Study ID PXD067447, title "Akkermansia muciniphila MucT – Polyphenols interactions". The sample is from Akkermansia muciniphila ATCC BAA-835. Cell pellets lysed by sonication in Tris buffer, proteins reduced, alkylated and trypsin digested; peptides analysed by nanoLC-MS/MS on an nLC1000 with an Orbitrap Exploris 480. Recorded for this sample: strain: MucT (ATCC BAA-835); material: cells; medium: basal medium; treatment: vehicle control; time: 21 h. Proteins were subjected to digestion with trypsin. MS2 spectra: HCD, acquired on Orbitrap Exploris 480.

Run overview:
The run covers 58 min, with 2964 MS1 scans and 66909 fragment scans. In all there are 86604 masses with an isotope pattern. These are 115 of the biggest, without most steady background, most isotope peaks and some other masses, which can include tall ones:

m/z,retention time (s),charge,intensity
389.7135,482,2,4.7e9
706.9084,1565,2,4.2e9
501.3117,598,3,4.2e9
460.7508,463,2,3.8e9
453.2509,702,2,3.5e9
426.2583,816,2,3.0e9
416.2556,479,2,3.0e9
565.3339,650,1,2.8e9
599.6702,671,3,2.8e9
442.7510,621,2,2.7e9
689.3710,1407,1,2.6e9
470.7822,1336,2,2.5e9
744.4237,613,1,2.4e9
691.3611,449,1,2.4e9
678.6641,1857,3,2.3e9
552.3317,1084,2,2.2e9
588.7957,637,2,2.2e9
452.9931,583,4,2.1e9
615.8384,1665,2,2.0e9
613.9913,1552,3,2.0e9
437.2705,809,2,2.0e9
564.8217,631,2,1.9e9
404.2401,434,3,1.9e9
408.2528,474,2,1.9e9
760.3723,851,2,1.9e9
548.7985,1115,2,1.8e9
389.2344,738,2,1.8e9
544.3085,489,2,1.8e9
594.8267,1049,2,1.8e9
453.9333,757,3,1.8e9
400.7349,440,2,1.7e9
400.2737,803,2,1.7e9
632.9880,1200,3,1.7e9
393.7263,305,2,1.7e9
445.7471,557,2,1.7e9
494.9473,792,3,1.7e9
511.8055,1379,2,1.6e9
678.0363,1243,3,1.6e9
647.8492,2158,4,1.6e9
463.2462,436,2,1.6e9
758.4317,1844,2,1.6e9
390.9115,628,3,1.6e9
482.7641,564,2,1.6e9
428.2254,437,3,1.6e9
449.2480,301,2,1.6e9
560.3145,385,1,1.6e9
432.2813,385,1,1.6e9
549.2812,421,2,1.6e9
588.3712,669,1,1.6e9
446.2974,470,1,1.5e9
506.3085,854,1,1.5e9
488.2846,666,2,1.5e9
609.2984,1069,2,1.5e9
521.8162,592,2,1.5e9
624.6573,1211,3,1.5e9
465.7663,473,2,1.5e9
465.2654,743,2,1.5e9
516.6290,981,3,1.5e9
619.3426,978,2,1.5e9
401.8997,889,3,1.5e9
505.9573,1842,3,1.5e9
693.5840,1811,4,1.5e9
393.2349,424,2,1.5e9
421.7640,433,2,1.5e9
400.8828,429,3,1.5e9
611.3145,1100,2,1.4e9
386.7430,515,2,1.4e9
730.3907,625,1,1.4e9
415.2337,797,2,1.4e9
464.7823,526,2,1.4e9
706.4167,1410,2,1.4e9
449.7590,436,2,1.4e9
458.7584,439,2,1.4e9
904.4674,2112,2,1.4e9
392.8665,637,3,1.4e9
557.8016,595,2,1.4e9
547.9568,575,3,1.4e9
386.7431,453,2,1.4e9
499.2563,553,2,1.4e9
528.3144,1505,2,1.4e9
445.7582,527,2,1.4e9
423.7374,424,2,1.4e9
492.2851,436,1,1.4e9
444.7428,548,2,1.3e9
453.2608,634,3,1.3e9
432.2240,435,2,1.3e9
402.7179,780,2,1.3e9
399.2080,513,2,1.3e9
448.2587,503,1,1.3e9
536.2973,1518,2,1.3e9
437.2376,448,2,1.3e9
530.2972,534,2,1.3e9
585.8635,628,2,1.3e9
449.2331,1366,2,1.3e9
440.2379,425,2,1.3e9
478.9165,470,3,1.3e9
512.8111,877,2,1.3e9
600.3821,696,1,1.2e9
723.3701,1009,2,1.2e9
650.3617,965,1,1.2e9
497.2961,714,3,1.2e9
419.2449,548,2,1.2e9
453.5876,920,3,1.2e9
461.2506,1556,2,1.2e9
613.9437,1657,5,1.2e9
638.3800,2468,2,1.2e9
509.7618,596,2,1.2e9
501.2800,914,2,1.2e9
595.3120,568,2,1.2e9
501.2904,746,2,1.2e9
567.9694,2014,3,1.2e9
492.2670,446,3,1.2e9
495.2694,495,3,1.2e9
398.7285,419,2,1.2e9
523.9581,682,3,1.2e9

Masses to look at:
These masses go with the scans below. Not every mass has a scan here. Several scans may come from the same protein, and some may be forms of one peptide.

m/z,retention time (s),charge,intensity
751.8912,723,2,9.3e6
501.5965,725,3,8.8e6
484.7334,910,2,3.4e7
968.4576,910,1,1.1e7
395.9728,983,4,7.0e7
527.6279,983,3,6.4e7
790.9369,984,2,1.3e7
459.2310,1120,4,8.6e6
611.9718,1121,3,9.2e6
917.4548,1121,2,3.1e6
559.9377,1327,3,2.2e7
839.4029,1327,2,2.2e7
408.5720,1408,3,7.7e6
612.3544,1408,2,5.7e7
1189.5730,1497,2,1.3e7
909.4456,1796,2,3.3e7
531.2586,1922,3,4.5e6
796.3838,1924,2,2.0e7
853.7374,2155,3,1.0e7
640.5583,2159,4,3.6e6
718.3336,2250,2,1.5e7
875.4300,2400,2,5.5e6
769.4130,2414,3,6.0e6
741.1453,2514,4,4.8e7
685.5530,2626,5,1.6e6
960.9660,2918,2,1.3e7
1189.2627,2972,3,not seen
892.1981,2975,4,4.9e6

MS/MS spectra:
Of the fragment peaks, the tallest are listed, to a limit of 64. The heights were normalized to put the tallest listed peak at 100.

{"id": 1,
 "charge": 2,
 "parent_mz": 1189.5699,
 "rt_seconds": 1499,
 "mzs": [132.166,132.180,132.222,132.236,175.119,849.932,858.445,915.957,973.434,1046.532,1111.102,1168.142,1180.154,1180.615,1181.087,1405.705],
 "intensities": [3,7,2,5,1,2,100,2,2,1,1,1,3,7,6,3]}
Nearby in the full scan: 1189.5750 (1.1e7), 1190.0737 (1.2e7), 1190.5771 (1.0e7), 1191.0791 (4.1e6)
Annotated peaks: 858.45 (y16^2); 1405.71 (y13); 915.96 (y17^2); 849.93 (y16-NH3^2); 973.43 (b9); 175.12 (y1)
Putative peptide: IMSSEDPGRPASEIAAQVNYSR
Conf.: 0.60
Alternative assignments: something unlisted, probability 0.40
Protein: Fibronectin type-III domain-containing protein (Amuc_1593, B2ULM6), if the peptide is right

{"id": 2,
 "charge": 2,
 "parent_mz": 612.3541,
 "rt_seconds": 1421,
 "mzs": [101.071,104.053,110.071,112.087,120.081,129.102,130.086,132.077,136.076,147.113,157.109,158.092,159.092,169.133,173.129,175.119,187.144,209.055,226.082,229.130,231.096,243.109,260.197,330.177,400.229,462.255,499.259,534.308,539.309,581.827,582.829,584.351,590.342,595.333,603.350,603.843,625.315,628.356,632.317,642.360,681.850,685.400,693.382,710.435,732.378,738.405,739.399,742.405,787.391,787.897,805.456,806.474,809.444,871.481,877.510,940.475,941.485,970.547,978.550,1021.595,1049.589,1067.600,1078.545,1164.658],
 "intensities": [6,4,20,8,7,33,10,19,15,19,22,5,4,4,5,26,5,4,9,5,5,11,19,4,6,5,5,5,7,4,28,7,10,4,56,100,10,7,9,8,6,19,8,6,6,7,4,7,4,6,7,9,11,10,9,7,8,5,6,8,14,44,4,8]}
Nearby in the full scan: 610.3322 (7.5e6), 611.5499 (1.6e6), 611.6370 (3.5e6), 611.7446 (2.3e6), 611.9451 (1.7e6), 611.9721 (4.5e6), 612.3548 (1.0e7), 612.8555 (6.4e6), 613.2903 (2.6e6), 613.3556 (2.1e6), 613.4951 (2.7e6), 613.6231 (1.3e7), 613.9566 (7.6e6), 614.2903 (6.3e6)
Annotated peaks: 603.84 (parent-NH3^2); 603.35 (parent-H2O^2); 1067.60 (y10); 175.12 (y1); 157.11 (y1-H2O); 685.40 (y7); 1049.59 (b10); 871.48 (y8); 806.47 (b7); 877.51 (b8); 1021.60 (a10); 693.38 (b6); 112.09 (R-NH3 immonium); 539.31 (b4); 400.23 (y4-H2O); 978.55 (b9); 534.31 (y10^2); 229.13 (y2-NH3); 970.55 (y9); 158.09 (y1-NH3); 330.18 (y3-NH3); 159.09 (W immonium)
Putative peptide: RPVWPGIATAR
Conf.: 0.99
Alternative assignments: none close
Protein: Fibronectin type-III domain-containing protein (Amuc_1593, B2ULM6)
Probable second peptide in the scan: NQQTVANHMAIYSDLK/3 at m/z 611.64, with 147.11 (y1); 243.11 (b2); 260.20 (y2); 462.26 (y4); 625.32 (y5); 738.41 (y6); 809.44 (y7); 940.48 (y8)

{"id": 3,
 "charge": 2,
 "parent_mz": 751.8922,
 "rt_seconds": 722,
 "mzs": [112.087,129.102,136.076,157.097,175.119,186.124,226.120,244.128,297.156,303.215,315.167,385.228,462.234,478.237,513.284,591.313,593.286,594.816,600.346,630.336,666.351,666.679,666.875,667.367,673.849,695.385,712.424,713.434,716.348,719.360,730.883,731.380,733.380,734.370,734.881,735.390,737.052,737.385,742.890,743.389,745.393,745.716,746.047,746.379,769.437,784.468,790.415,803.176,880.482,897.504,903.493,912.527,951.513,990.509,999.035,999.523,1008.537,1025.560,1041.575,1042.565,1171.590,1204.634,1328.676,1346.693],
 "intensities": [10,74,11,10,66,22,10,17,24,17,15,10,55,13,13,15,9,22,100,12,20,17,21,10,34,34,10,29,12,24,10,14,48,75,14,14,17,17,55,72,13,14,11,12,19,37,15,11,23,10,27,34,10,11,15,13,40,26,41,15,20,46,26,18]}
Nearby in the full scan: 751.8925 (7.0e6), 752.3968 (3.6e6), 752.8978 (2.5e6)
Annotated peaks: 129.10 (a2); 743.39 (parent-NH3^2); 175.12 (y1); 742.89 (parent-H2O^2); 1008.54 (y11-NH3); 673.85 (y14^2); 1025.56 (y11); 1328.68 (b15); 297.16 (b4-H2O); 880.48 (y9-NH3); 594.82 (y12^2); 1171.59 (y12-NH3); 769.44 (y8); 1346.69 (y14); 244.13 (b3); 315.17 (b4); 513.28 (y11^2); 478.24 (b5); 630.34 (y13^2); 136.08 (Y immonium); 226.12 (b3-H2O); 951.51 (y10-NH3); 112.09 (R-NH3 immonium); 157.10 (b2); 897.50 (y9); 712.42 (y7); 385.23 (y8^2)
Putative peptide: GVSAYGAQGPAAAARR
Conf.: 0.99
Alternative assignments: none close
Protein: Fibronectin type-III domain-containing protein (Amuc_1593, B2ULM6)

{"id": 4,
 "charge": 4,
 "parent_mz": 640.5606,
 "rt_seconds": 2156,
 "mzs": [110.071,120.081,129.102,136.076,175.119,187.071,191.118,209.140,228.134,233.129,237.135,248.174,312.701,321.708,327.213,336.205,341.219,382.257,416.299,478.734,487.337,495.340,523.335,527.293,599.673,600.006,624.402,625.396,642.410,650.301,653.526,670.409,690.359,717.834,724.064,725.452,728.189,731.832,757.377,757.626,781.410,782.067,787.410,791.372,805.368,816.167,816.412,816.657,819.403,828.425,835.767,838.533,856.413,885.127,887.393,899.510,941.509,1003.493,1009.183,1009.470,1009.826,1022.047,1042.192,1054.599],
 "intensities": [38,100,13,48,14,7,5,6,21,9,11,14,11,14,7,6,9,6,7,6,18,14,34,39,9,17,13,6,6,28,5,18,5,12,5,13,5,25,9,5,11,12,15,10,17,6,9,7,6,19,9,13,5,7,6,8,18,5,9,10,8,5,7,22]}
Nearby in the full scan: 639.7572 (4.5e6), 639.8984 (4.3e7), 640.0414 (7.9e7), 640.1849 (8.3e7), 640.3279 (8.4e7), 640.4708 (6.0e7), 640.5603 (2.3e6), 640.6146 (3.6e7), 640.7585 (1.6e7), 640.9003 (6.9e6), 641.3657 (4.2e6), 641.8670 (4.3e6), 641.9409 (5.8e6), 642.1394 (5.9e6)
Annotated peaks: 120.08 (F immonium); 136.08 (Y immonium); 527.29 (y5); 110.07 (H immonium); 650.30 (b11^2); 731.83 (b12^2); 805.37 (b13^2); 787.41 (y7); 175.12 (y1); 478.73 (b8^2); 819.40 (b7); 690.36 (y6)
Putative peptide: RYDIDGVHLDDYFYPYPTPGR
Conf.: 0.90
Alternative assignments: none close
Protein: Fibronectin type-III domain-containing protein (Amuc_1593, B2ULM6)
Probable second peptide in the scan: VQIIGFGTFATK/2 at m/z 641.37, with 228.13 (b2); 341.22 (b3); 828.43 (y8); 941.51 (y9); 1054.60 (y10)

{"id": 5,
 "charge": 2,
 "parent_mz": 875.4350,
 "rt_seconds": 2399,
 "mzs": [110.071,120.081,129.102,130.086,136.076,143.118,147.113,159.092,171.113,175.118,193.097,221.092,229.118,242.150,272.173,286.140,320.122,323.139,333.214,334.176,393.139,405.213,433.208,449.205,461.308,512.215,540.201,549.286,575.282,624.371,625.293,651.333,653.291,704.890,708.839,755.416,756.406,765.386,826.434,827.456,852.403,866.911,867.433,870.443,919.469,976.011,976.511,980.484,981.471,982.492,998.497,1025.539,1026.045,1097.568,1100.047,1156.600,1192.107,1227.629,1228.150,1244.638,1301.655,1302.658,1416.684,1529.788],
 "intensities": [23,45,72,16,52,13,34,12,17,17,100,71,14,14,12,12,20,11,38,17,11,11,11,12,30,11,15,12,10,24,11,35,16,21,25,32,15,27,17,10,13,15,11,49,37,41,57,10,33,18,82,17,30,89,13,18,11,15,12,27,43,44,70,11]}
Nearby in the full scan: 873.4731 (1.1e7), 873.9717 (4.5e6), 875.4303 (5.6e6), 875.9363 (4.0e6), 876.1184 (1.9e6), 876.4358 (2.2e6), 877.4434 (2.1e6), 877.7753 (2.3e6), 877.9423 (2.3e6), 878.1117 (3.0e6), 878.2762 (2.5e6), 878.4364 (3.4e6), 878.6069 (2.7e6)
Annotated peaks: 193.10 (a2); 1097.57 (y9); 998.50 (y8); 129.10 (y1-H2O); 221.09 (b2); 1416.68 (y12); 136.08 (Y immonium); 870.44 (y7); 120.08 (F immonium); 1302.66 (y11+i); 1301.66 (y11); 333.21 (y3); 651.33 (y11^2); 147.11 (y1); 981.47 (y8-NH3); 755.42 (y6); 461.31 (y4); 765.39 (y13^2); 1244.64 (y10); 708.84 (y12^2); 624.37 (y5); 320.12 (int. DGF); 334.18 (b3); 130.09 (y1-NH3); 653.29 (b6); 866.91 (parent-NH3^2); 229.12 (int. ID); 449.21 (b4); 549.29 (y9^2); 286.14 (int. IDG); 433.21 (int. IDGF); 980.48 (y8-H2O)
Putative peptide: GYIDGFVQDMYKSVK
Conf.: 0.99
Alternative assignments: none close
Protein: Fibronectin type-III domain-containing protein (Amuc_1593, B2ULM6)

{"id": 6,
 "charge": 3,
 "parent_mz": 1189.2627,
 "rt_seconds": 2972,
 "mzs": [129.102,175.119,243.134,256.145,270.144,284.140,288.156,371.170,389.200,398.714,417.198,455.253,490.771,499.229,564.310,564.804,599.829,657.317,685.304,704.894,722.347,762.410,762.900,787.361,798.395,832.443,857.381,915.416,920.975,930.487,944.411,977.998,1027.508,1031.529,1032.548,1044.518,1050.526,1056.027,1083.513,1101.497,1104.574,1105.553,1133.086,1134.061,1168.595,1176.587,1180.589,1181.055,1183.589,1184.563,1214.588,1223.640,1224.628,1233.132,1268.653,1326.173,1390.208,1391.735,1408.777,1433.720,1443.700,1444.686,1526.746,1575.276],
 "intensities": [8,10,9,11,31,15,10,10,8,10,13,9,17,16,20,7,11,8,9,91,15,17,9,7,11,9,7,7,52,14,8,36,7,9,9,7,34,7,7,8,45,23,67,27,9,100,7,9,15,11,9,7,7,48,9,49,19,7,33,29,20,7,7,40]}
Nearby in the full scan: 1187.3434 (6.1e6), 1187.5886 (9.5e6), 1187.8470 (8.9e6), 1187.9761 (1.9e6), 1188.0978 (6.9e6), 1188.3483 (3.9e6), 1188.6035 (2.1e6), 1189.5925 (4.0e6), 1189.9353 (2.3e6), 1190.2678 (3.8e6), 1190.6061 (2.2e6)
Annotated peaks: 1176.59 (y22^2); 704.89 (y12^2); 1133.09 (y21^2); 920.98 (y16^2); 1326.17 (y24^2); 1233.13 (y23^2); 1104.57 (y20^2); 1575.28 (y28^2); 978.00 (y17^2); 1408.78 (y12); 270.14 (b3-H2O); 1433.72 (y26^2); 564.31 (y9^2); 1390.21 (y25^2); 762.41 (y13^2); 490.77 (y8^2); 499.23 (int. PWSQ); 284.14 (int. PW); 1183.59 (parent-NH3^3); 417.20 (b4); 599.83 (y10^2); 798.40 (int. PWSQWL); 256.15 (int. PW-CO); 175.12 (y1); 288.16 (b3); 371.17 (int. PWS); 398.71 (y6^2); 243.13 (int. LE); 455.25 (y7^2); 1214.59 (b10); 685.30 (int. PWSQW); 1101.50 (b9); 389.20 (a4); 787.36 (b7); 1224.63 (y23-NH3^2); 915.42 (b8); 1391.74 (y12-NH3); 1526.75 (y27^2); 1056.03 (y19^2)
Putative peptide: SSLEPWSQWLSGPGVNPGYDPLAFAIQEAHRR
Conf.: 0.99
Alternative assignments: none close
Protein: Fibronectin type-III domain-containing protein (Amuc_1593, B2ULM6)

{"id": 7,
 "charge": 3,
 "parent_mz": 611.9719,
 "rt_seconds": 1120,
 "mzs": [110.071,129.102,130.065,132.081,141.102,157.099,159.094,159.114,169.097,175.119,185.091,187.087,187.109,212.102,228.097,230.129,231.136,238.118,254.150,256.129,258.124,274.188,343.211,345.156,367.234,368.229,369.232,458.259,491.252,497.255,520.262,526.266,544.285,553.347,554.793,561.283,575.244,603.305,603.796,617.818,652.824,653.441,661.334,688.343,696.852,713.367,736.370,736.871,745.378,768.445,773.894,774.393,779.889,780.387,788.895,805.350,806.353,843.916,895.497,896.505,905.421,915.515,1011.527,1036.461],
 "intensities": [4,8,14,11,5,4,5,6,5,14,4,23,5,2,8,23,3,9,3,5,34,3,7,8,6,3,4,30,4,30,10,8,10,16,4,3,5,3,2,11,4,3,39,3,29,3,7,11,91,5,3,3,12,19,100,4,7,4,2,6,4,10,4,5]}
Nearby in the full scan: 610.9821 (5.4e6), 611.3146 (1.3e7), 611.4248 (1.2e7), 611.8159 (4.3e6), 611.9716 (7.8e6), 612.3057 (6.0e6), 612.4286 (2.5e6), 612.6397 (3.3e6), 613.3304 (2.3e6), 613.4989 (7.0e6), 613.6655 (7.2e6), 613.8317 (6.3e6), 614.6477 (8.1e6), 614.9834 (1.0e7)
Annotated peaks: 788.90 (y15^2); 745.38 (y14^2); 661.33 (y12^2); 258.12 (b2); 497.26 (y14^3); 458.26 (y8^2); 696.85 (y13^2); 230.13 (a2); 780.39 (y15-NH3^2); 175.12 (y1); 779.89 (y15-H2O^2); 736.87 (y14-NH3^2); 617.82 (y11^2); 544.29 (y10^2); 915.52 (y8); 238.12 (int. SPA-H2O); 526.27 (y15^3); 345.16 (b3); 736.37 (y14-H2O^2); 141.10 (int. PA-CO); 169.10 (int. PA); 256.13 (int. SPA); 159.09 (W immonium); 575.24 (int. PASFGD); 157.10 (int. SP-CO); 185.09 (int. SP); 652.82 (y12-NH3^2); 688.34 (y13-NH3^2); 713.37 (y6-NH3)
Putative peptide: AWSPASFGDGKSPSQRR
Conf.: 0.99
Alternative assignments: none close
Protein: Fibronectin type-III domain-containing protein (Amuc_1593, B2ULM6)

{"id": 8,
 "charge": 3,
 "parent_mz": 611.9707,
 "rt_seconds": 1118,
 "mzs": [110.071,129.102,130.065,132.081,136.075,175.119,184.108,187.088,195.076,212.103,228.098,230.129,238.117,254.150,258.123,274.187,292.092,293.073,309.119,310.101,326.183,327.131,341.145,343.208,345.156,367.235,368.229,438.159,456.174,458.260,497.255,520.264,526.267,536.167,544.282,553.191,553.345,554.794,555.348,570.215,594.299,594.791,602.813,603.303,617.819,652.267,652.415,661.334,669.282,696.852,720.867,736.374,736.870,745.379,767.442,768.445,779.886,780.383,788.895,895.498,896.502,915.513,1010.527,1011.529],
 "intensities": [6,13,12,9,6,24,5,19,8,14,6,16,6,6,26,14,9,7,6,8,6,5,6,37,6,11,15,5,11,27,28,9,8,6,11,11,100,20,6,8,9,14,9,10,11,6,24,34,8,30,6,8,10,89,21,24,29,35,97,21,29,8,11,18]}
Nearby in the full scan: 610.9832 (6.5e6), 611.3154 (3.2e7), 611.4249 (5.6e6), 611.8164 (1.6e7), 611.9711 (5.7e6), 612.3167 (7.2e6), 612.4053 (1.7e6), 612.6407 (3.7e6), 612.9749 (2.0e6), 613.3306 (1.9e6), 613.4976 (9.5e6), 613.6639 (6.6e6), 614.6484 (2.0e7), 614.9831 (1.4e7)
The same precursor as scan 7 and at about the same time. Recurring here: scan 7's y10^2, y11^2, y12^2, y13^2, y14^2, y14^3, y15^2 and y15^3.
Annotated peaks: 788.90 (y15^2); 745.38 (y14^2); 780.38 (y15-NH3^2); 661.33 (y12^2); 696.85 (y13^2); 779.89 (y15-H2O^2); 497.26 (y14^3); 458.26 (y8^2); 258.12 (b2); 175.12 (y1); 230.13 (a2); 617.82 (y11^2); 544.28 (y10^2); 736.87 (y14-NH3^2); 526.27 (y15^3); 736.37 (y14-H2O^2); 915.51 (y8); 345.16 (b3)
Putative peptide: AWSPASFGDGKSPSQRR
Conf.: 0.99
Alternative assignments: none close
Protein: Fibronectin type-III domain-containing protein (Amuc_1593, B2ULM6)
Probable second peptide in the scan: NPDQDVPIPAR/2 at m/z 611.31, with 212.10 (b2); 327.13 (b3); 343.21 (y3); 553.35 (y5); 570.22 (b5); 652.42 (y6); 669.28 (b6); 767.44 (y7); 895.50 (y8); 1010.53 (y9)

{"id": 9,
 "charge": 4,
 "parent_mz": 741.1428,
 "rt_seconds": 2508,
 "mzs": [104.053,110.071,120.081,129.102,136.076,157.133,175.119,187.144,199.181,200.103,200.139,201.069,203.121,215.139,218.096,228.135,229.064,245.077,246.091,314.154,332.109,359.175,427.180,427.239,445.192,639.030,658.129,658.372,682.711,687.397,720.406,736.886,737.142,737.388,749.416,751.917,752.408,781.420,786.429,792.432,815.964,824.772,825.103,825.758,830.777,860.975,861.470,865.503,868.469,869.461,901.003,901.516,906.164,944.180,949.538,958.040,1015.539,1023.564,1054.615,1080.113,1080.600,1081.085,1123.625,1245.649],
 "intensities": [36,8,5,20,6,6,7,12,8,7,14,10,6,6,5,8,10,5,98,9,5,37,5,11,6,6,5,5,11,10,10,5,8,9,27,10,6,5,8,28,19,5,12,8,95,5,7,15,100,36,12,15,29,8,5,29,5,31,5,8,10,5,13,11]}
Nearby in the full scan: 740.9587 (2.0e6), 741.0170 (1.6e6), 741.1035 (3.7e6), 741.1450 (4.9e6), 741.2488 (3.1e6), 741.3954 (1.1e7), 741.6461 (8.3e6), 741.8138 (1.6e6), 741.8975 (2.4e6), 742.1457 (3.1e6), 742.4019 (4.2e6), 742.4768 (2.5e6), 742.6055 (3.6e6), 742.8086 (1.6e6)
Annotated peaks: -
Putative peptide: no reliable match

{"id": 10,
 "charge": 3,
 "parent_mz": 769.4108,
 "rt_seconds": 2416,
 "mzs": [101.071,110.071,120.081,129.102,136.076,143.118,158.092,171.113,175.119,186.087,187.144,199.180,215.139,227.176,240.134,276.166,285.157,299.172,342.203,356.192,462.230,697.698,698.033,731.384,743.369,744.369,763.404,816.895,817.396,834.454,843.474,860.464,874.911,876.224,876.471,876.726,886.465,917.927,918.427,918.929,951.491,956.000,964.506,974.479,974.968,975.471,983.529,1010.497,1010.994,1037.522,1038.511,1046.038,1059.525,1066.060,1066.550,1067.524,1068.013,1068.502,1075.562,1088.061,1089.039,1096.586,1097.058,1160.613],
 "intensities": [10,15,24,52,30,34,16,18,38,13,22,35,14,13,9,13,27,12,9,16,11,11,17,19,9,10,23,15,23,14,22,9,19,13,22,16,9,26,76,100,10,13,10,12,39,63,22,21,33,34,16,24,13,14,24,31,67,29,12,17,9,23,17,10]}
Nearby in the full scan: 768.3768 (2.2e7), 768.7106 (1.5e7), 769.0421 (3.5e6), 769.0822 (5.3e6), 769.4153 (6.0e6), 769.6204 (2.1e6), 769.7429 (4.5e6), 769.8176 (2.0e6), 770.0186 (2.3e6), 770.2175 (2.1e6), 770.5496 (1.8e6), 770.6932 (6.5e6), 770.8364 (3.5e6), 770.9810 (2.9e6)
Annotated peaks: -
Putative peptide: unknown

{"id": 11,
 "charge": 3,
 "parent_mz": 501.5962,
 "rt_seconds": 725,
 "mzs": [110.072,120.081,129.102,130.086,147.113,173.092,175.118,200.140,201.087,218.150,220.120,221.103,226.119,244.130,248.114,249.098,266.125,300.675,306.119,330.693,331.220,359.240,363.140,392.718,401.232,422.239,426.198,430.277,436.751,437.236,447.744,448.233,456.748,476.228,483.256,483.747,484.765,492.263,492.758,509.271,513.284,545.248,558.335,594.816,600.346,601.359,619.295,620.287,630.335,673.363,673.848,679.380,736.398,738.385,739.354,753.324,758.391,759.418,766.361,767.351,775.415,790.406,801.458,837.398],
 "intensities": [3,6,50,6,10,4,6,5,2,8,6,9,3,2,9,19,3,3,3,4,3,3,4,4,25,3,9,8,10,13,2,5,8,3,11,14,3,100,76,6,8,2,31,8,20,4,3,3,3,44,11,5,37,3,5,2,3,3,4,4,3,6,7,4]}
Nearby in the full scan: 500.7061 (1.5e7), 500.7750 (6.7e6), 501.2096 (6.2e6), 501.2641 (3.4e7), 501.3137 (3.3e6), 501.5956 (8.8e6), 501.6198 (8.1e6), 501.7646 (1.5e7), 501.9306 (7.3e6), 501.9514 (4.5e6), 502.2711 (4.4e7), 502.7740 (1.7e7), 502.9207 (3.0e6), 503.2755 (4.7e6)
Same neutral mass as scan 3, in a different charge state and at about the same time. The peaks in common include that scan's b3, y1, y11^2, y12^2, y13^2 and y14^2.
Annotated peaks: 129.10 (a2); 673.85 (y14^2); 513.28 (y11^2); 594.82 (y12^2); 175.12 (y1); 630.34 (y13^2); 331.22 (y2); 226.12 (b3-H2O); 244.13 (b3)
Putative peptide: GVSAYGAQGPAAAARR
Conf.: 0.90
Alternative assignments: none close
Protein: Fibronectin type-III domain-containing protein (Amuc_1593, B2ULM6)
Probable second peptide in the scan: QHGGLSGFAK/2 at m/z 501.26, with 147.11 (y1); 218.15 (y2); 266.13 (b2); 422.24 (y4); 509.27 (y5); 679.38 (y7); 736.40 (y8)

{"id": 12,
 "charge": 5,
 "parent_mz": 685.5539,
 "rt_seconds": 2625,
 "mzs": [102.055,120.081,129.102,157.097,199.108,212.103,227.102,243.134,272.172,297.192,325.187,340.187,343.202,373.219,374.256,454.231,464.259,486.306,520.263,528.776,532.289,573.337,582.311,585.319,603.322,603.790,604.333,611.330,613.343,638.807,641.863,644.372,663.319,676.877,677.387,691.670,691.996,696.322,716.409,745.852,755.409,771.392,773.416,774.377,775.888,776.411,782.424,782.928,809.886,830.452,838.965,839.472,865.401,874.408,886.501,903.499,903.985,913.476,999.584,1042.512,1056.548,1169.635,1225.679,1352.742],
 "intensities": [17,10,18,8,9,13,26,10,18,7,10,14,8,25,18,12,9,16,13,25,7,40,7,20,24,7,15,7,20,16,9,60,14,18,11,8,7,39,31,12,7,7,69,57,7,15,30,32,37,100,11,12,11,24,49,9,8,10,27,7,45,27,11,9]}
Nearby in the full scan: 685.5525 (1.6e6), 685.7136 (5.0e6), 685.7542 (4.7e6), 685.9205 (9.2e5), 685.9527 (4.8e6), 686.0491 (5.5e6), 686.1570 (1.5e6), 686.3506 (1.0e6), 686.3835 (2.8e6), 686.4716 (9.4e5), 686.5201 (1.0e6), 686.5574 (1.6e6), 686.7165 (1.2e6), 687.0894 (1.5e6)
Annotated peaks: 830.45 (b17-NH3^2); 773.42 (b16-H2O^2); 774.38 (y14^2); 696.32 (y12^2); 809.89 (y15^2); 782.93 (b16^2+i); 716.41 (b14-H2O^2); 782.42 (b16^2); 874.41 (y16^2); 374.26 (y3); 129.10 (a2); 676.88 (b13^2); 102.06 (E immonium); 638.81 (y11^2); 776.41 (y7); 663.32 (y6); 212.10 (int. PGG); 839.47 (b17^2+i); 454.23 (int. PGGIE); 745.85 (y13^2); 838.97 (b17^2); 865.40 (y16-H2O^2); 120.08 (F immonium); 243.13 (int. IE); 913.48 (y8); 325.19 (b4-H2O); 903.50 (b18^2); 1352.74 (b13); 343.20 (b4); 157.10 (b2); 1042.51 (y9)
Putative peptide: VGVSPFGIWRPGVPGGIEAGVDAYEHLACDARK
Conf.: 0.90
Alternative assignments: none close
Protein: Fibronectin type-III domain-containing protein (Amuc_1593, B2ULM6)
Probable second peptide in the scan: RDLFALNPELLEASITPR/3 at m/z 685.71, with 272.17 (y2); 373.22 (y3); 486.31 (y4); 532.29 (b4); 573.34 (y5); 603.32 (b5); 644.37 (y6); 886.50 (y8); 999.58 (y9); 1056.55 (b9); 1169.64 (b10); 1225.68 (y11)

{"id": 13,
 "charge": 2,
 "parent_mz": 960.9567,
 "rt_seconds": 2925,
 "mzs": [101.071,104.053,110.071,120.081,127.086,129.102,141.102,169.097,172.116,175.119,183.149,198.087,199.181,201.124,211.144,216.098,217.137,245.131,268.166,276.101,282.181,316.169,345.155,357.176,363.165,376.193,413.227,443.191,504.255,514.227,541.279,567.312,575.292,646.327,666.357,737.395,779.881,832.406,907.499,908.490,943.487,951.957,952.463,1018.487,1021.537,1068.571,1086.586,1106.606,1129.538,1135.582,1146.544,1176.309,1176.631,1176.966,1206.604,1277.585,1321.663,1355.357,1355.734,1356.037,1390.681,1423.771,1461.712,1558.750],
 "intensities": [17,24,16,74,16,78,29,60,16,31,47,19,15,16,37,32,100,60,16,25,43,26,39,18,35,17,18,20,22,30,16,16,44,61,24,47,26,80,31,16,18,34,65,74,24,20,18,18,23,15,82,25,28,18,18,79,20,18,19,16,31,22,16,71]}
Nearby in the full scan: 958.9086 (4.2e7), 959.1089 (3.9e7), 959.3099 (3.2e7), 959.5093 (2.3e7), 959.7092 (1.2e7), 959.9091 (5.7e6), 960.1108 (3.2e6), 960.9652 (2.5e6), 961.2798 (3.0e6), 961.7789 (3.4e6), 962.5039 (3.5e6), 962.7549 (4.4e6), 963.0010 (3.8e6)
Annotated peaks: 217.14 (int. LM-CO); 1146.54 (y9); 832.41 (y7); 1277.59 (y10); 1018.49 (y8); 120.08 (F immonium); 1558.75 (y13); 952.46 (parent-H2O^2+i); 646.33 (y6); 245.13 (int. LM); 169.10 (int. PA); 575.29 (y5); 282.18 (int. PAL); 345.16 (b3-H2O); 363.17 (b3); 951.96 (parent-H2O^2); 216.10 (b2); 1390.68 (y11); 175.12 (y1); 514.23 (b5-NH3); 141.10 (int. PA-CO); 316.17 (int. ALM); 779.88 (y13^2); 104.05 (M immonium); 504.26 (y4); 443.19 (b4-NH3); 198.09 (b2-H2O); 376.19 (y3); 101.07 (a1); 1461.71 (y12); 541.28 (int. PALMQ)
Putative peptide: QSFPALMQWWAAQNSR
Conf.: 0.90
Alternative assignments: none close
Protein: Fibronectin type-III domain-containing protein (Amuc_1593, B2ULM6)

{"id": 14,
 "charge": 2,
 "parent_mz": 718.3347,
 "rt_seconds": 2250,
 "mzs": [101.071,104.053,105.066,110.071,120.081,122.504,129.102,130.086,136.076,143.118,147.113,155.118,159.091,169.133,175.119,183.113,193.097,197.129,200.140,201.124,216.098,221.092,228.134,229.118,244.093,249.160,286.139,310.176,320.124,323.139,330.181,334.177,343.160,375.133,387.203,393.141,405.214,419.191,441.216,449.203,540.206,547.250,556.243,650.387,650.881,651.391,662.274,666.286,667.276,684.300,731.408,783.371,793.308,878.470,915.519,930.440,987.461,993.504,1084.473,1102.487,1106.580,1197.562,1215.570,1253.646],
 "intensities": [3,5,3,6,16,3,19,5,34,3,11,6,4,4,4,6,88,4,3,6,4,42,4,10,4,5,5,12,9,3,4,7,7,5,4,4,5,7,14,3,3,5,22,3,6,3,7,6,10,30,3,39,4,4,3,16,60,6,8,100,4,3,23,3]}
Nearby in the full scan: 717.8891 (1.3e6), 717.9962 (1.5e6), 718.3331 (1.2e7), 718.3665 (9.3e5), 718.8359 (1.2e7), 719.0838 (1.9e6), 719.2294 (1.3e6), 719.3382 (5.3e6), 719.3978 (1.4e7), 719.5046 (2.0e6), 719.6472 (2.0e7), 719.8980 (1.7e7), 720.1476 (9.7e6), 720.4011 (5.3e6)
Compared with scan 5, the neutral mass is about 314.20 Da lighter. The peaks in common include scan 5's b2, b3, b4 and y1. Moved by the same mass: scan 5's y5 to 310.18 (y2 here), y6 to 441.22 (y3 here), y7 to 556.24 (y4 here), y8 to 684.30 (y5 here), y9 to 783.37 (y6 here).
Annotated peaks: 1102.49 (y9); 193.10 (a2); 987.46 (y8); 221.09 (b2); 783.37 (y6); 136.08 (Y immonium); 684.30 (y5); 1215.57 (y10); 556.24 (y4); 129.10 (y1-H2O); 120.08 (F immonium); 930.44 (y7); 441.22 (y3); 310.18 (y2); 147.11 (y1); 667.28 (y5-NH3); 229.12 (int. ID); 320.12 (int. DGF); 1084.47 (y9-H2O); 343.16 (int. VQD); 419.19 (int. DGFV); 334.18 (b3); 666.29 (y5-H2O); 201.12 (int. ID-CO); 375.13 (int. QDM); 130.09 (y1-NH3); 286.14 (int. IDG); 104.05 (M immonium); 244.09 (int. QD); 216.10 (int. QD-CO); 228.13 (int. VQ); 449.20 (b4); 1197.56 (y10-H2O); 101.07 (Q immonium); 200.14 (int. VQ-CO)
Putative peptide: GYIDGFVQDMYK
Conf.: 0.99
Alternative assignments: none close
Protein: Fibronectin type-III domain-containing protein (Amuc_1593, B2ULM6)

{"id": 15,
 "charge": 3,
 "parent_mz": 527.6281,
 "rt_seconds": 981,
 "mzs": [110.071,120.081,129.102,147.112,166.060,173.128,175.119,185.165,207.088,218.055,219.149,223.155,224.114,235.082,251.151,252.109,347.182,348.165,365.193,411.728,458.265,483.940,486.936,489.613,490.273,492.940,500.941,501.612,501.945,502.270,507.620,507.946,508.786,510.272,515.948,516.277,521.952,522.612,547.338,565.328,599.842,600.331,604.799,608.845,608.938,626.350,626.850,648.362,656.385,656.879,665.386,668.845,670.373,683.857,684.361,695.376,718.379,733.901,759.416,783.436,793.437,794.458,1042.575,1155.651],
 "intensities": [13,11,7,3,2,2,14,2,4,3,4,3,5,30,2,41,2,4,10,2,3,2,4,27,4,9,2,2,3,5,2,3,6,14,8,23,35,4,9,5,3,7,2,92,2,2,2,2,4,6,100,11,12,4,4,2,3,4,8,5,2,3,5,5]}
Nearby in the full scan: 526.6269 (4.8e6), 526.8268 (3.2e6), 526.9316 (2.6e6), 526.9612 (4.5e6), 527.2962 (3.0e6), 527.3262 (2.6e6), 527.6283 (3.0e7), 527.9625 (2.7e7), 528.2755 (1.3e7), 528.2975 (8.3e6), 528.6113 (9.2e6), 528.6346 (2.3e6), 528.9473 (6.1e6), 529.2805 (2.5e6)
Annotated peaks: 665.39 (y11^2); 608.85 (y10^2); 252.11 (b2); 521.95 (parent-NH3^3); 235.08 (b2-NH3); 489.61 (y12^3); 175.12 (y1); 110.07 (H immonium); 365.19 (b3); 547.34 (y4); 759.42 (y6); 600.33 (y10-NH3^2); 656.88 (y11-NH3^2); 508.79 (y8^2); 565.33 (y9^2); 224.11 (a2); 656.39 (y11-H2O^2); 348.17 (b3-NH3); 599.84 (y10-H2O^2); 223.16 (int. HI-CO); 458.27 (y7^2); 251.15 (int. HI); 347.18 (b3-H2O); 411.73 (b7^2)
Putative peptide: NHISLTRPDLMKR
Conf.: 0.99
Alternative assignments: none close
Protein: Fibronectin type-III domain-containing protein (Amuc_1593, B2ULM6)

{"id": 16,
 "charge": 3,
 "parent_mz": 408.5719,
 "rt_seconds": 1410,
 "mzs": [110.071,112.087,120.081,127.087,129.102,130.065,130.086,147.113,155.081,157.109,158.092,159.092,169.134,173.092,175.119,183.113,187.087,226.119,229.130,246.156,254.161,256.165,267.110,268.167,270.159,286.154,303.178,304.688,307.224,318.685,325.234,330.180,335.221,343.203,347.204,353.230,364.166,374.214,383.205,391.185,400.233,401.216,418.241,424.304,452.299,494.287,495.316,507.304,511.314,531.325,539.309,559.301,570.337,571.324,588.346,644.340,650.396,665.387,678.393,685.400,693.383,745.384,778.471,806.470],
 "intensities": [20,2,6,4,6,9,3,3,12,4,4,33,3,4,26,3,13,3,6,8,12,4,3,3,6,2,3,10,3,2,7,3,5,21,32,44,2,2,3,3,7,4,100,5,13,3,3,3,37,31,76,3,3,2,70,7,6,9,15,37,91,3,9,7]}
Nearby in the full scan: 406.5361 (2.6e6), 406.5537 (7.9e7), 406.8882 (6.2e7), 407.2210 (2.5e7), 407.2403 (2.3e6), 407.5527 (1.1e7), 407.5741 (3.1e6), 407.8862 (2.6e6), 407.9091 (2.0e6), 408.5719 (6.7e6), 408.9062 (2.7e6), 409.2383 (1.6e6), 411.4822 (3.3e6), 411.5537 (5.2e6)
The same neutral mass as scan 2, at another charge and at about the same time. Recurring here: that scan's b4, b6, b7, y1 and y7.
Annotated peaks: 418.24 (y4); 693.38 (b6); 539.31 (b4); 588.35 (y6); 353.23 (b3); 685.40 (y7); 511.31 (a4); 159.09 (W immonium); 347.20 (y3); 531.33 (y5); 175.12 (y1); 343.20 (y7^2); 155.08 (int. PG); 254.16 (b2); 778.47 (a7); 665.39 (a6); 246.16 (y2); 325.23 (a3); 400.23 (y4-H2O); 806.47 (b7); 270.16 (b4^2); 229.13 (y2-NH3); 335.22 (b3-H2O); 158.09 (y1-NH3); 173.09 (int. AT); 401.22 (y4-NH3); 157.11 (y1-H2O); 127.09 (int. PG-CO); 268.17 (int. PGI); 570.34 (y6-H2O); 383.21 (int. PVW); 330.18 (y3-NH3); 318.69 (b5^2); 112.09 (R-NH3 immonium); 571.32 (y6-NH3); 286.15 (int. VW)
Putative peptide: RPVWPGIATAR
Conf.: 0.99
Alternative assignments: none close
Protein: Fibronectin type-III domain-containing protein (Amuc_1593, B2ULM6)

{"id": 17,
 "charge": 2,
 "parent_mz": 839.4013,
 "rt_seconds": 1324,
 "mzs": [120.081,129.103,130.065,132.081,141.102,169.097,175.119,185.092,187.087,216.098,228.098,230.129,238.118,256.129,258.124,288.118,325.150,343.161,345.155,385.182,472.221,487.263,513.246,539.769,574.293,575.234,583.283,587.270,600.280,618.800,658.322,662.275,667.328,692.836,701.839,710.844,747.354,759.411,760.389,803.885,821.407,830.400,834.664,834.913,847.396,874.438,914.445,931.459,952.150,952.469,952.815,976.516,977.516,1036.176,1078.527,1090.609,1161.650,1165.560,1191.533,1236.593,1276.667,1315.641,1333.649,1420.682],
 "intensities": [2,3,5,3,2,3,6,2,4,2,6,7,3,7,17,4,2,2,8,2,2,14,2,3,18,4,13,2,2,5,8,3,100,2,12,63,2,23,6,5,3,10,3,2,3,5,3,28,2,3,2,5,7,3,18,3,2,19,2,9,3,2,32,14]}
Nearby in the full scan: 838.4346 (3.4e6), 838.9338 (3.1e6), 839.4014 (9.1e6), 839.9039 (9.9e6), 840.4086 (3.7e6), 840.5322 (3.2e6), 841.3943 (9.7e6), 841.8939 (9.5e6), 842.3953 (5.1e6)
Compared with scan 8, this peptide measures about 156.10 Da lighter. Recurring here: scan 8's b2, b3 and y1. Moved by the same mass, divided by the ion's charge: scan 8's y8 to 759.41 (y7 here), y11^2 to 539.77 (y10^2 here), y12^2 to 583.28 (y11^2 here), y13^2 to 618.80 (y12^2 here), y14^2 to 667.33 (y13^2 here).
Annotated peaks: 667.33 (y13^2); 710.84 (y14^2); 1333.65 (y13); 931.46 (y9); 759.41 (y7); 1165.56 (y11); 574.29 (y5); 1078.53 (y10); 258.12 (b2); 487.26 (y4); 1420.68 (y14); 583.28 (y11^2); 701.84 (y14-H2O^2); 830.40 (parent-H2O^2); 1236.59 (y12); 658.32 (y13-H2O^2); 345.16 (b3); 256.13 (int. SPA); 230.13 (a2); 175.12 (y1); 874.44 (y8); 803.89 (y15^2); 618.80 (y12^2); 169.10 (int. PA); 238.12 (int. SPA-H2O); 539.77 (y10^2); 513.25 (b5); 185.09 (int. SP); 343.16 (int. SPAS); 1191.53 (b12); 216.10 (int. SQ); 600.28 (b6); 141.10 (int. PA-CO); 120.08 (F immonium); 587.27 (b12-H2O^2); 1315.64 (y13-H2O)
Putative peptide: AWSPASFGDGKSPSQR
Conf.: 0.99
Alternative assignments: none close
Protein: Fibronectin type-III domain-containing protein (Amuc_1593, B2ULM6)

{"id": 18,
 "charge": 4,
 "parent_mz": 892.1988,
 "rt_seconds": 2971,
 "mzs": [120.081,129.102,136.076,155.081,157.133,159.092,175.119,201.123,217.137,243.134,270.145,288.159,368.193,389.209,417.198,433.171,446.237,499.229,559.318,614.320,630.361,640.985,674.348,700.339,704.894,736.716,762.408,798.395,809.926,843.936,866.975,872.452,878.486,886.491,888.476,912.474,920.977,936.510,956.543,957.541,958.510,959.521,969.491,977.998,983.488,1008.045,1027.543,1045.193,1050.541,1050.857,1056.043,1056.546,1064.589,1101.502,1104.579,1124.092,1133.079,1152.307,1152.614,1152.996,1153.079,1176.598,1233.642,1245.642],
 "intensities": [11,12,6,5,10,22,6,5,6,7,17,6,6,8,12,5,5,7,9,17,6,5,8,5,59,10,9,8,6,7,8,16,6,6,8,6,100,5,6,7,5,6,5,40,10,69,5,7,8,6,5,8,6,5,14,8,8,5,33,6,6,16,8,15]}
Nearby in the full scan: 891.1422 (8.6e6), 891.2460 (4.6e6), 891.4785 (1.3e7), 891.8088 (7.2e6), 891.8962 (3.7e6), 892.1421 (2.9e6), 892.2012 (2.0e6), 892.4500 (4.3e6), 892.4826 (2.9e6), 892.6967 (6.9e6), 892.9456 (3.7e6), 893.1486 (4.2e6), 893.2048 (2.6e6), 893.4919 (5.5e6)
The same neutral mass as scan 6, in a different charge state and at about the same time. Shared peaks include scan 6's y12^2, y13^2, y16^2, y17^2, y19^2, y20^2, y21^2 and y22^2.
Annotated peaks: 920.98 (y16^2); 704.89 (y12^2); 978.00 (y17^2); 159.09 (W immonium); 270.15 (b3-H2O); 614.32 (y16^3); 872.45 (y15^2); 1176.60 (y22^2); 1104.58 (y20^2); 417.20 (b4); 120.08 (F immonium); 736.72 (y20^3); 762.41 (y13^2); 1133.08 (y21^2); 1056.55 (y19^2+i); 798.40 (int. PWSQWL); 243.13 (int. LE); 499.23 (int. PWSQ); 843.94 (y14^2); 136.08 (Y immonium); 175.12 (y1); 368.19 (int. PGVN); 288.16 (b3); 1056.04 (y19^2); 155.08 (int. GP); 969.49 (y17-NH3^2); 1101.50 (b9); 433.17 (int. PGYD); 201.12 (int. SL)
Putative peptide: SSLEPWSQWLSGPGVNPGYDPLAFAIQEAHRR
Conf.: 0.99
Alternative assignments: none close
Protein: Fibronectin type-III domain-containing protein (Amuc_1593, B2ULM6)

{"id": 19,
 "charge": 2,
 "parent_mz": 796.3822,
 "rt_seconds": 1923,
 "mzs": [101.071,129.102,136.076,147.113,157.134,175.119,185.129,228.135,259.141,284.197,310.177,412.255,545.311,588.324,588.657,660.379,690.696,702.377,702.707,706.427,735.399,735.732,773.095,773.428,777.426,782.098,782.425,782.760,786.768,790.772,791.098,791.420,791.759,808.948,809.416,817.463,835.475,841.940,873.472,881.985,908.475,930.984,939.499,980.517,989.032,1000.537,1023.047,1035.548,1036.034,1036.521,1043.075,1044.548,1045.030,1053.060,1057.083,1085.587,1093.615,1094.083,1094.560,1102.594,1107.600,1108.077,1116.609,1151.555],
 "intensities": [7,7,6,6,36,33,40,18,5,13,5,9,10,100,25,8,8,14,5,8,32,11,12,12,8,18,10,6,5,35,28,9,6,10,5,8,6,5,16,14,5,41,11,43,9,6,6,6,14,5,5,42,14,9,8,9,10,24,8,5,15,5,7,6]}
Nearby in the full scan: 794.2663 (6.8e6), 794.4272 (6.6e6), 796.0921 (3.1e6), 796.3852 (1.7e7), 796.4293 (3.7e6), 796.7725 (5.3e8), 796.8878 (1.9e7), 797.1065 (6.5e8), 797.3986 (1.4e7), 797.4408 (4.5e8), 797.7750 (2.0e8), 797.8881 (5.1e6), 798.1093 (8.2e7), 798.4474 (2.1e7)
Annotated peaks: 129.10 (y1-H2O); 101.07 (Q immonium); 1151.56 (b10); 136.08 (Y immonium); 147.11 (y1); 1036.52 (b9); 310.18 (y2); 908.48 (b8)
Putative peptide: RGYIDGFVQDMYK
Conf.: 0.90
Alternative assignments: none close
Protein: Fibronectin type-III domain-containing protein (Amuc_1593, B2ULM6)
Probable second peptide in the scan: ALVQVDEASRSQLREFGLLTR/3 at m/z 796.77, with 175.12 (y1); 185.13 (b2); 284.20 (b3); 412.26 (b4); 706.43 (y6); 835.48 (y7)

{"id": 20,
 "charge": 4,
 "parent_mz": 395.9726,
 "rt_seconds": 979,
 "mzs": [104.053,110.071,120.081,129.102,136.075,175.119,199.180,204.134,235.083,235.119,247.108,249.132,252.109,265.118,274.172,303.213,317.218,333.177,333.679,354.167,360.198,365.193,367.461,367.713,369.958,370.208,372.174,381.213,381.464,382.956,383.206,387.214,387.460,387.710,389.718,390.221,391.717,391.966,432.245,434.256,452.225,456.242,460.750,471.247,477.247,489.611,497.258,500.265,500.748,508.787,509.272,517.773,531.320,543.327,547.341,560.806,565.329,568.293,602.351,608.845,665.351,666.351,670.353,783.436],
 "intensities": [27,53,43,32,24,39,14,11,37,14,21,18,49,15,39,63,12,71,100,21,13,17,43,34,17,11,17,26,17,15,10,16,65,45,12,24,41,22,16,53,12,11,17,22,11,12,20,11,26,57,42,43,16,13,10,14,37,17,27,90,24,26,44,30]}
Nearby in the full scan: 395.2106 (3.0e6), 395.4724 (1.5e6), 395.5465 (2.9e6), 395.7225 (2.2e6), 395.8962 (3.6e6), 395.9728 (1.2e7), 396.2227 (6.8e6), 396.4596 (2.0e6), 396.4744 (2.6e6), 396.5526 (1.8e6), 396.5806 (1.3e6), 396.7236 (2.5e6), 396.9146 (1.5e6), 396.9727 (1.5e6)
Same neutral mass as scan 15, in a different charge state and at about the same time. Shared peaks include that scan's b2, b3, y1, y4, y8^2, y9^2, y10^2 and y12^3.
Annotated peaks: 333.68 (b6^2); 608.85 (y10^2); 303.21 (y2); 508.79 (y8^2); 110.07 (H immonium); 434.26 (y3); 252.11 (b2); 367.46 (y12^4); 517.77 (b9^2); 391.72 (parent-NH3^4); 274.17 (y4^2); 175.12 (y1); 565.33 (y9^2); 235.08 (b2-NH3); 367.71 (y12^4+i); 104.05 (M immonium); 666.35 (b6); 391.97 (parent-NH3^4+i); 365.19 (b3); 489.61 (y12^3); 452.23 (b4); 547.34 (y4)
Putative peptide: NHISLTRPDLMKR
Conf.: 0.99
Alternative assignments: none close
Protein: Fibronectin type-III domain-containing protein (Amuc_1593, B2ULM6)
Probable second peptide in the scan: EYLLPAHQGR/3 at m/z 395.21, with 360.20 (y3); 497.26 (y4); 568.29 (y5); 665.35 (y6)

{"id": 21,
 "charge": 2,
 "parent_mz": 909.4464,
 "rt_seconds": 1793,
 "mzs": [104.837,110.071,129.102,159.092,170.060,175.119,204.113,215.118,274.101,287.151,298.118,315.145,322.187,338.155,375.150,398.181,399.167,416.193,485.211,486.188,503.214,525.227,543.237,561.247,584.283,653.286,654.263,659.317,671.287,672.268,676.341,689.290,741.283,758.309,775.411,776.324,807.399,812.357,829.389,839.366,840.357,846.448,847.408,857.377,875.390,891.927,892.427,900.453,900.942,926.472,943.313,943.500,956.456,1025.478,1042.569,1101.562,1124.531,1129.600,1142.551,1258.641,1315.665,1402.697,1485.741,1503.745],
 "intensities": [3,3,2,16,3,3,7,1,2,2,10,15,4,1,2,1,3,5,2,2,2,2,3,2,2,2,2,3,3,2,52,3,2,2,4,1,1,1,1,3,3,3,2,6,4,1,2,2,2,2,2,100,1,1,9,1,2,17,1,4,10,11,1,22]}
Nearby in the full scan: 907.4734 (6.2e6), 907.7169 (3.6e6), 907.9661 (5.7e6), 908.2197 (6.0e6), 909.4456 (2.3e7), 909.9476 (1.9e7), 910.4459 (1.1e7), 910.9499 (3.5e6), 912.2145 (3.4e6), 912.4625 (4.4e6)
Annotated peaks: 943.50 (y8); 676.34 (y5); 1503.75 (y14); 1129.60 (y10); 159.09 (W immonium); 315.15 (b2); 1402.70 (y13); 298.12 (b2-NH3); 1315.67 (y12); 1042.57 (y9); 857.38 (b8-H2O); 416.19 (b3); 1258.64 (y11); 775.41 (y6); 875.39 (b8); 322.19 (y2); 175.12 (y1); 689.29 (b6); 659.32 (y5-NH3); 846.45 (y7); 399.17 (b3-NH3); 672.27 (b6-NH3); 287.15 (a2); 485.21 (b4-H2O); 1124.53 (b11-H2O); 758.31 (b7-H2O); 375.15 (int. TSGE); 274.10 (int. SGE); 926.47 (y8-NH3); 807.40 (y15-H2O^2); 1485.74 (y14-H2O); 776.32 (b7); 1142.55 (b11); 1025.48 (b10-H2O); 398.18 (b3-H2O)
Putative peptide: WQTSGESVPAVPQEFR
Conf.: 0.99
Alternative assignments: none close
Protein: Fibronectin type-III domain-containing protein (Amuc_1593, B2ULM6)

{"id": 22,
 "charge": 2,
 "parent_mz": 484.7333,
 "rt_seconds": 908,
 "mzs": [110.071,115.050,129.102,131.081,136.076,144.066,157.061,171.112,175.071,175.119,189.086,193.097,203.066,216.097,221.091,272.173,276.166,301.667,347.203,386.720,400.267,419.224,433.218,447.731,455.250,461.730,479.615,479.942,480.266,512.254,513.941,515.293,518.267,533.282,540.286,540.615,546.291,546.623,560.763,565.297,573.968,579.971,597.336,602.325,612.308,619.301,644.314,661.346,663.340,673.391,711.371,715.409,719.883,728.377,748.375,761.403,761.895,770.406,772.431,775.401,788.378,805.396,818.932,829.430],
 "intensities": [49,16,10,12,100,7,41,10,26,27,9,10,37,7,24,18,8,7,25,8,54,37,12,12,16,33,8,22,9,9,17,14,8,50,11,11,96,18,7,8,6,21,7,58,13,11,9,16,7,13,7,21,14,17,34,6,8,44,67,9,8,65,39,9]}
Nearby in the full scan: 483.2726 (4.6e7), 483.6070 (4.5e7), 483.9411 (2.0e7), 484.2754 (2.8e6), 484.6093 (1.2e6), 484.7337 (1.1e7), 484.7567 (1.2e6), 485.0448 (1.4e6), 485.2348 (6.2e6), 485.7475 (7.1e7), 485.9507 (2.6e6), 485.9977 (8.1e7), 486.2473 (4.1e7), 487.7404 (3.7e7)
Annotated peaks: 136.08 (Y immonium); 805.40 (y7); 533.28 (y4); 748.38 (y6); 175.12 (y1); 347.20 (y3); 221.09 (b2); 661.35 (y5); 193.10 (a2); 644.31 (y5-NH3); 276.17 (y2)
Putative peptide: YGSQWATR
Conf.: 0.99
Alternative assignments: none close
Protein: Fibronectin type-III domain-containing protein (Amuc_1593, B2ULM6)

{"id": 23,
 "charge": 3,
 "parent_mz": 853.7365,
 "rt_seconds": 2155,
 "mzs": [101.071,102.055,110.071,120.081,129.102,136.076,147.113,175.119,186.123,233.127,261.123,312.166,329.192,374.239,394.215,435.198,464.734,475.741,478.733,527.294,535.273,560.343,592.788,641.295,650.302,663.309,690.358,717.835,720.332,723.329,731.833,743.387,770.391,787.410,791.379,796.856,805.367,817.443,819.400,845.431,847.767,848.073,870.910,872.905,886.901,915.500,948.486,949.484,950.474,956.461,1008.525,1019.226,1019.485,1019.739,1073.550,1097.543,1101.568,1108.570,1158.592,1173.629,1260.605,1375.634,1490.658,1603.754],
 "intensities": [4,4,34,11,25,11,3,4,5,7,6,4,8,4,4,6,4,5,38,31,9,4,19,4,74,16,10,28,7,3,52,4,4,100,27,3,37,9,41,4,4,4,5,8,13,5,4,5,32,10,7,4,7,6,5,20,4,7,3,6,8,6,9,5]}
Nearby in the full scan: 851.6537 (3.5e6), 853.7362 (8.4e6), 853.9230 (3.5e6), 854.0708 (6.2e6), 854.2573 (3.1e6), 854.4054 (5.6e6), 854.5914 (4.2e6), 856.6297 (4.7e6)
Same neutral mass as scan 4, at another charge and at about the same time. The peaks in common include that scan's b8^2, b11^2, b12^2, b13^2, y1, y5, y6 and y7.
Annotated peaks: 787.41 (y7); 650.30 (b11^2); 731.83 (b12^2); 819.40 (b7); 478.73 (b8^2); 805.37 (b13^2); 110.07 (H immonium); 950.47 (y8); 527.29 (y5); 1097.54 (y9); 592.79 (b10^2); 663.31 (b5); 886.90 (b14^2); 120.08 (F immonium); 136.08 (Y immonium); 690.36 (y6); 956.46 (b8); 1490.66 (y12); 535.27 (b9^2); 1260.61 (y10); 329.19 (y3); 720.33 (b6); 233.13 (int. YP-CO); 1375.63 (y11); 261.12 (int. YP); 435.20 (b3); 1603.75 (y13); 475.74 (y8^2); 870.91 (y14^2); 175.12 (y1); 641.30 (b11-H2O^2); 312.17 (y3-NH3); 796.86 (b13-NH3^2)
Putative peptide: RYDIDGVHLDDYFYPYPTPGR
Conf.: 0.99
Alternative assignments: none close
Protein: Fibronectin type-III domain-containing protein (Amuc_1593, B2ULM6)

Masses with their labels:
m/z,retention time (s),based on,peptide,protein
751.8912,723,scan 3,GVSAYGAQGPAAAARR,Fibronectin type-III domain-containing protein (B2ULM6)
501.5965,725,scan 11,GVSAYGAQGPAAAARR,Fibronectin type-III domain-containing protein (B2ULM6)
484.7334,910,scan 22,YGSQWATR,Fibronectin type-III domain-containing protein (B2ULM6)
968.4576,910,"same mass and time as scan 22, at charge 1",YGSQWATR,Fibronectin type-III domain-containing protein (B2ULM6)
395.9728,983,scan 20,NHISLTRPDLMKR,Fibronectin type-III domain-containing protein (B2ULM6)
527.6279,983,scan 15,NHISLTRPDLMKR,Fibronectin type-III domain-containing protein (B2ULM6)
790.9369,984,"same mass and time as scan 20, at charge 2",NHISLTRPDLMKR,Fibronectin type-III domain-containing protein (B2ULM6)
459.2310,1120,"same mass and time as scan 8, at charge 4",AWSPASFGDGKSPSQRR,Fibronectin type-III domain-containing protein (B2ULM6)
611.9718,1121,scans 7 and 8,AWSPASFGDGKSPSQRR,Fibronectin type-III domain-containing protein (B2ULM6)
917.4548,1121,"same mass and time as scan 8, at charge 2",AWSPASFGDGKSPSQRR,Fibronectin type-III domain-containing protein (B2ULM6)
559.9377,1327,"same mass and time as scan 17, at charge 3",AWSPASFGDGKSPSQR,Fibronectin type-III domain-containing protein (B2ULM6)
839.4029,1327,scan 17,AWSPASFGDGKSPSQR,Fibronectin type-III domain-containing protein (B2ULM6)
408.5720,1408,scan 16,RPVWPGIATAR,Fibronectin type-III domain-containing protein (B2ULM6)
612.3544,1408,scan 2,RPVWPGIATAR,Fibronectin type-III domain-containing protein (B2ULM6)
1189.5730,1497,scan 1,IMSSEDPGRPASEIAAQVNYSR (uncertain),"Fibronectin type-III domain-containing protein (B2ULM6), if the peptide is right"
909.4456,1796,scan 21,WQTSGESVPAVPQEFR,Fibronectin type-III domain-containing protein (B2ULM6)
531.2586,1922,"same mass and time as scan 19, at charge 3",RGYIDGFVQDMYK,Fibronectin type-III domain-containing protein (B2ULM6)
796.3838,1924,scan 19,RGYIDGFVQDMYK,Fibronectin type-III domain-containing protein (B2ULM6)
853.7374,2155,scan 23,RYDIDGVHLDDYFYPYPTPGR,Fibronectin type-III domain-containing protein (B2ULM6)
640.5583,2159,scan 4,RYDIDGVHLDDYFYPYPTPGR,Fibronectin type-III domain-containing protein (B2ULM6)
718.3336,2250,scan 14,GYIDGFVQDMYK,Fibronectin type-III domain-containing protein (B2ULM6)
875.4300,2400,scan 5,GYIDGFVQDMYKSVK,Fibronectin type-III domain-containing protein (B2ULM6)
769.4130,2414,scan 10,unlabelled,-
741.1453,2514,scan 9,unlabelled,-
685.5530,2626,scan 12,VGVSPFGIWRPGVPGGIEAGVDAYEHLACDARK,Fibronectin type-III domain-containing protein (B2ULM6)
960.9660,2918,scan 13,QSFPALMQWWAAQNSR,Fibronectin type-III domain-containing protein (B2ULM6)
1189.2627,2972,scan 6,SSLEPWSQWLSGPGVNPGYDPLAFAIQEAHRR,Fibronectin type-III domain-containing protein (B2ULM6)
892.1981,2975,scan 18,SSLEPWSQWLSGPGVNPGYDPLAFAIQEAHRR,Fibronectin type-III domain-containing protein (B2ULM6)

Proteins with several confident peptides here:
- Scans 2, 3, 4, 5, 6, 7, 8, 11, 12, 13, 14, 15, 16, 17, 18, 19, 20, 21, 22 and 23: 14 peptides of Fibronectin type-III domain-containing protein (Amuc_1593, B2ULM6). These scans cover residues 24-39, 95-126, 150-162, 190-242, 250-282, 305-331, 437-444 and 471-486 of its 486 residues. Scan 1 may belong here too.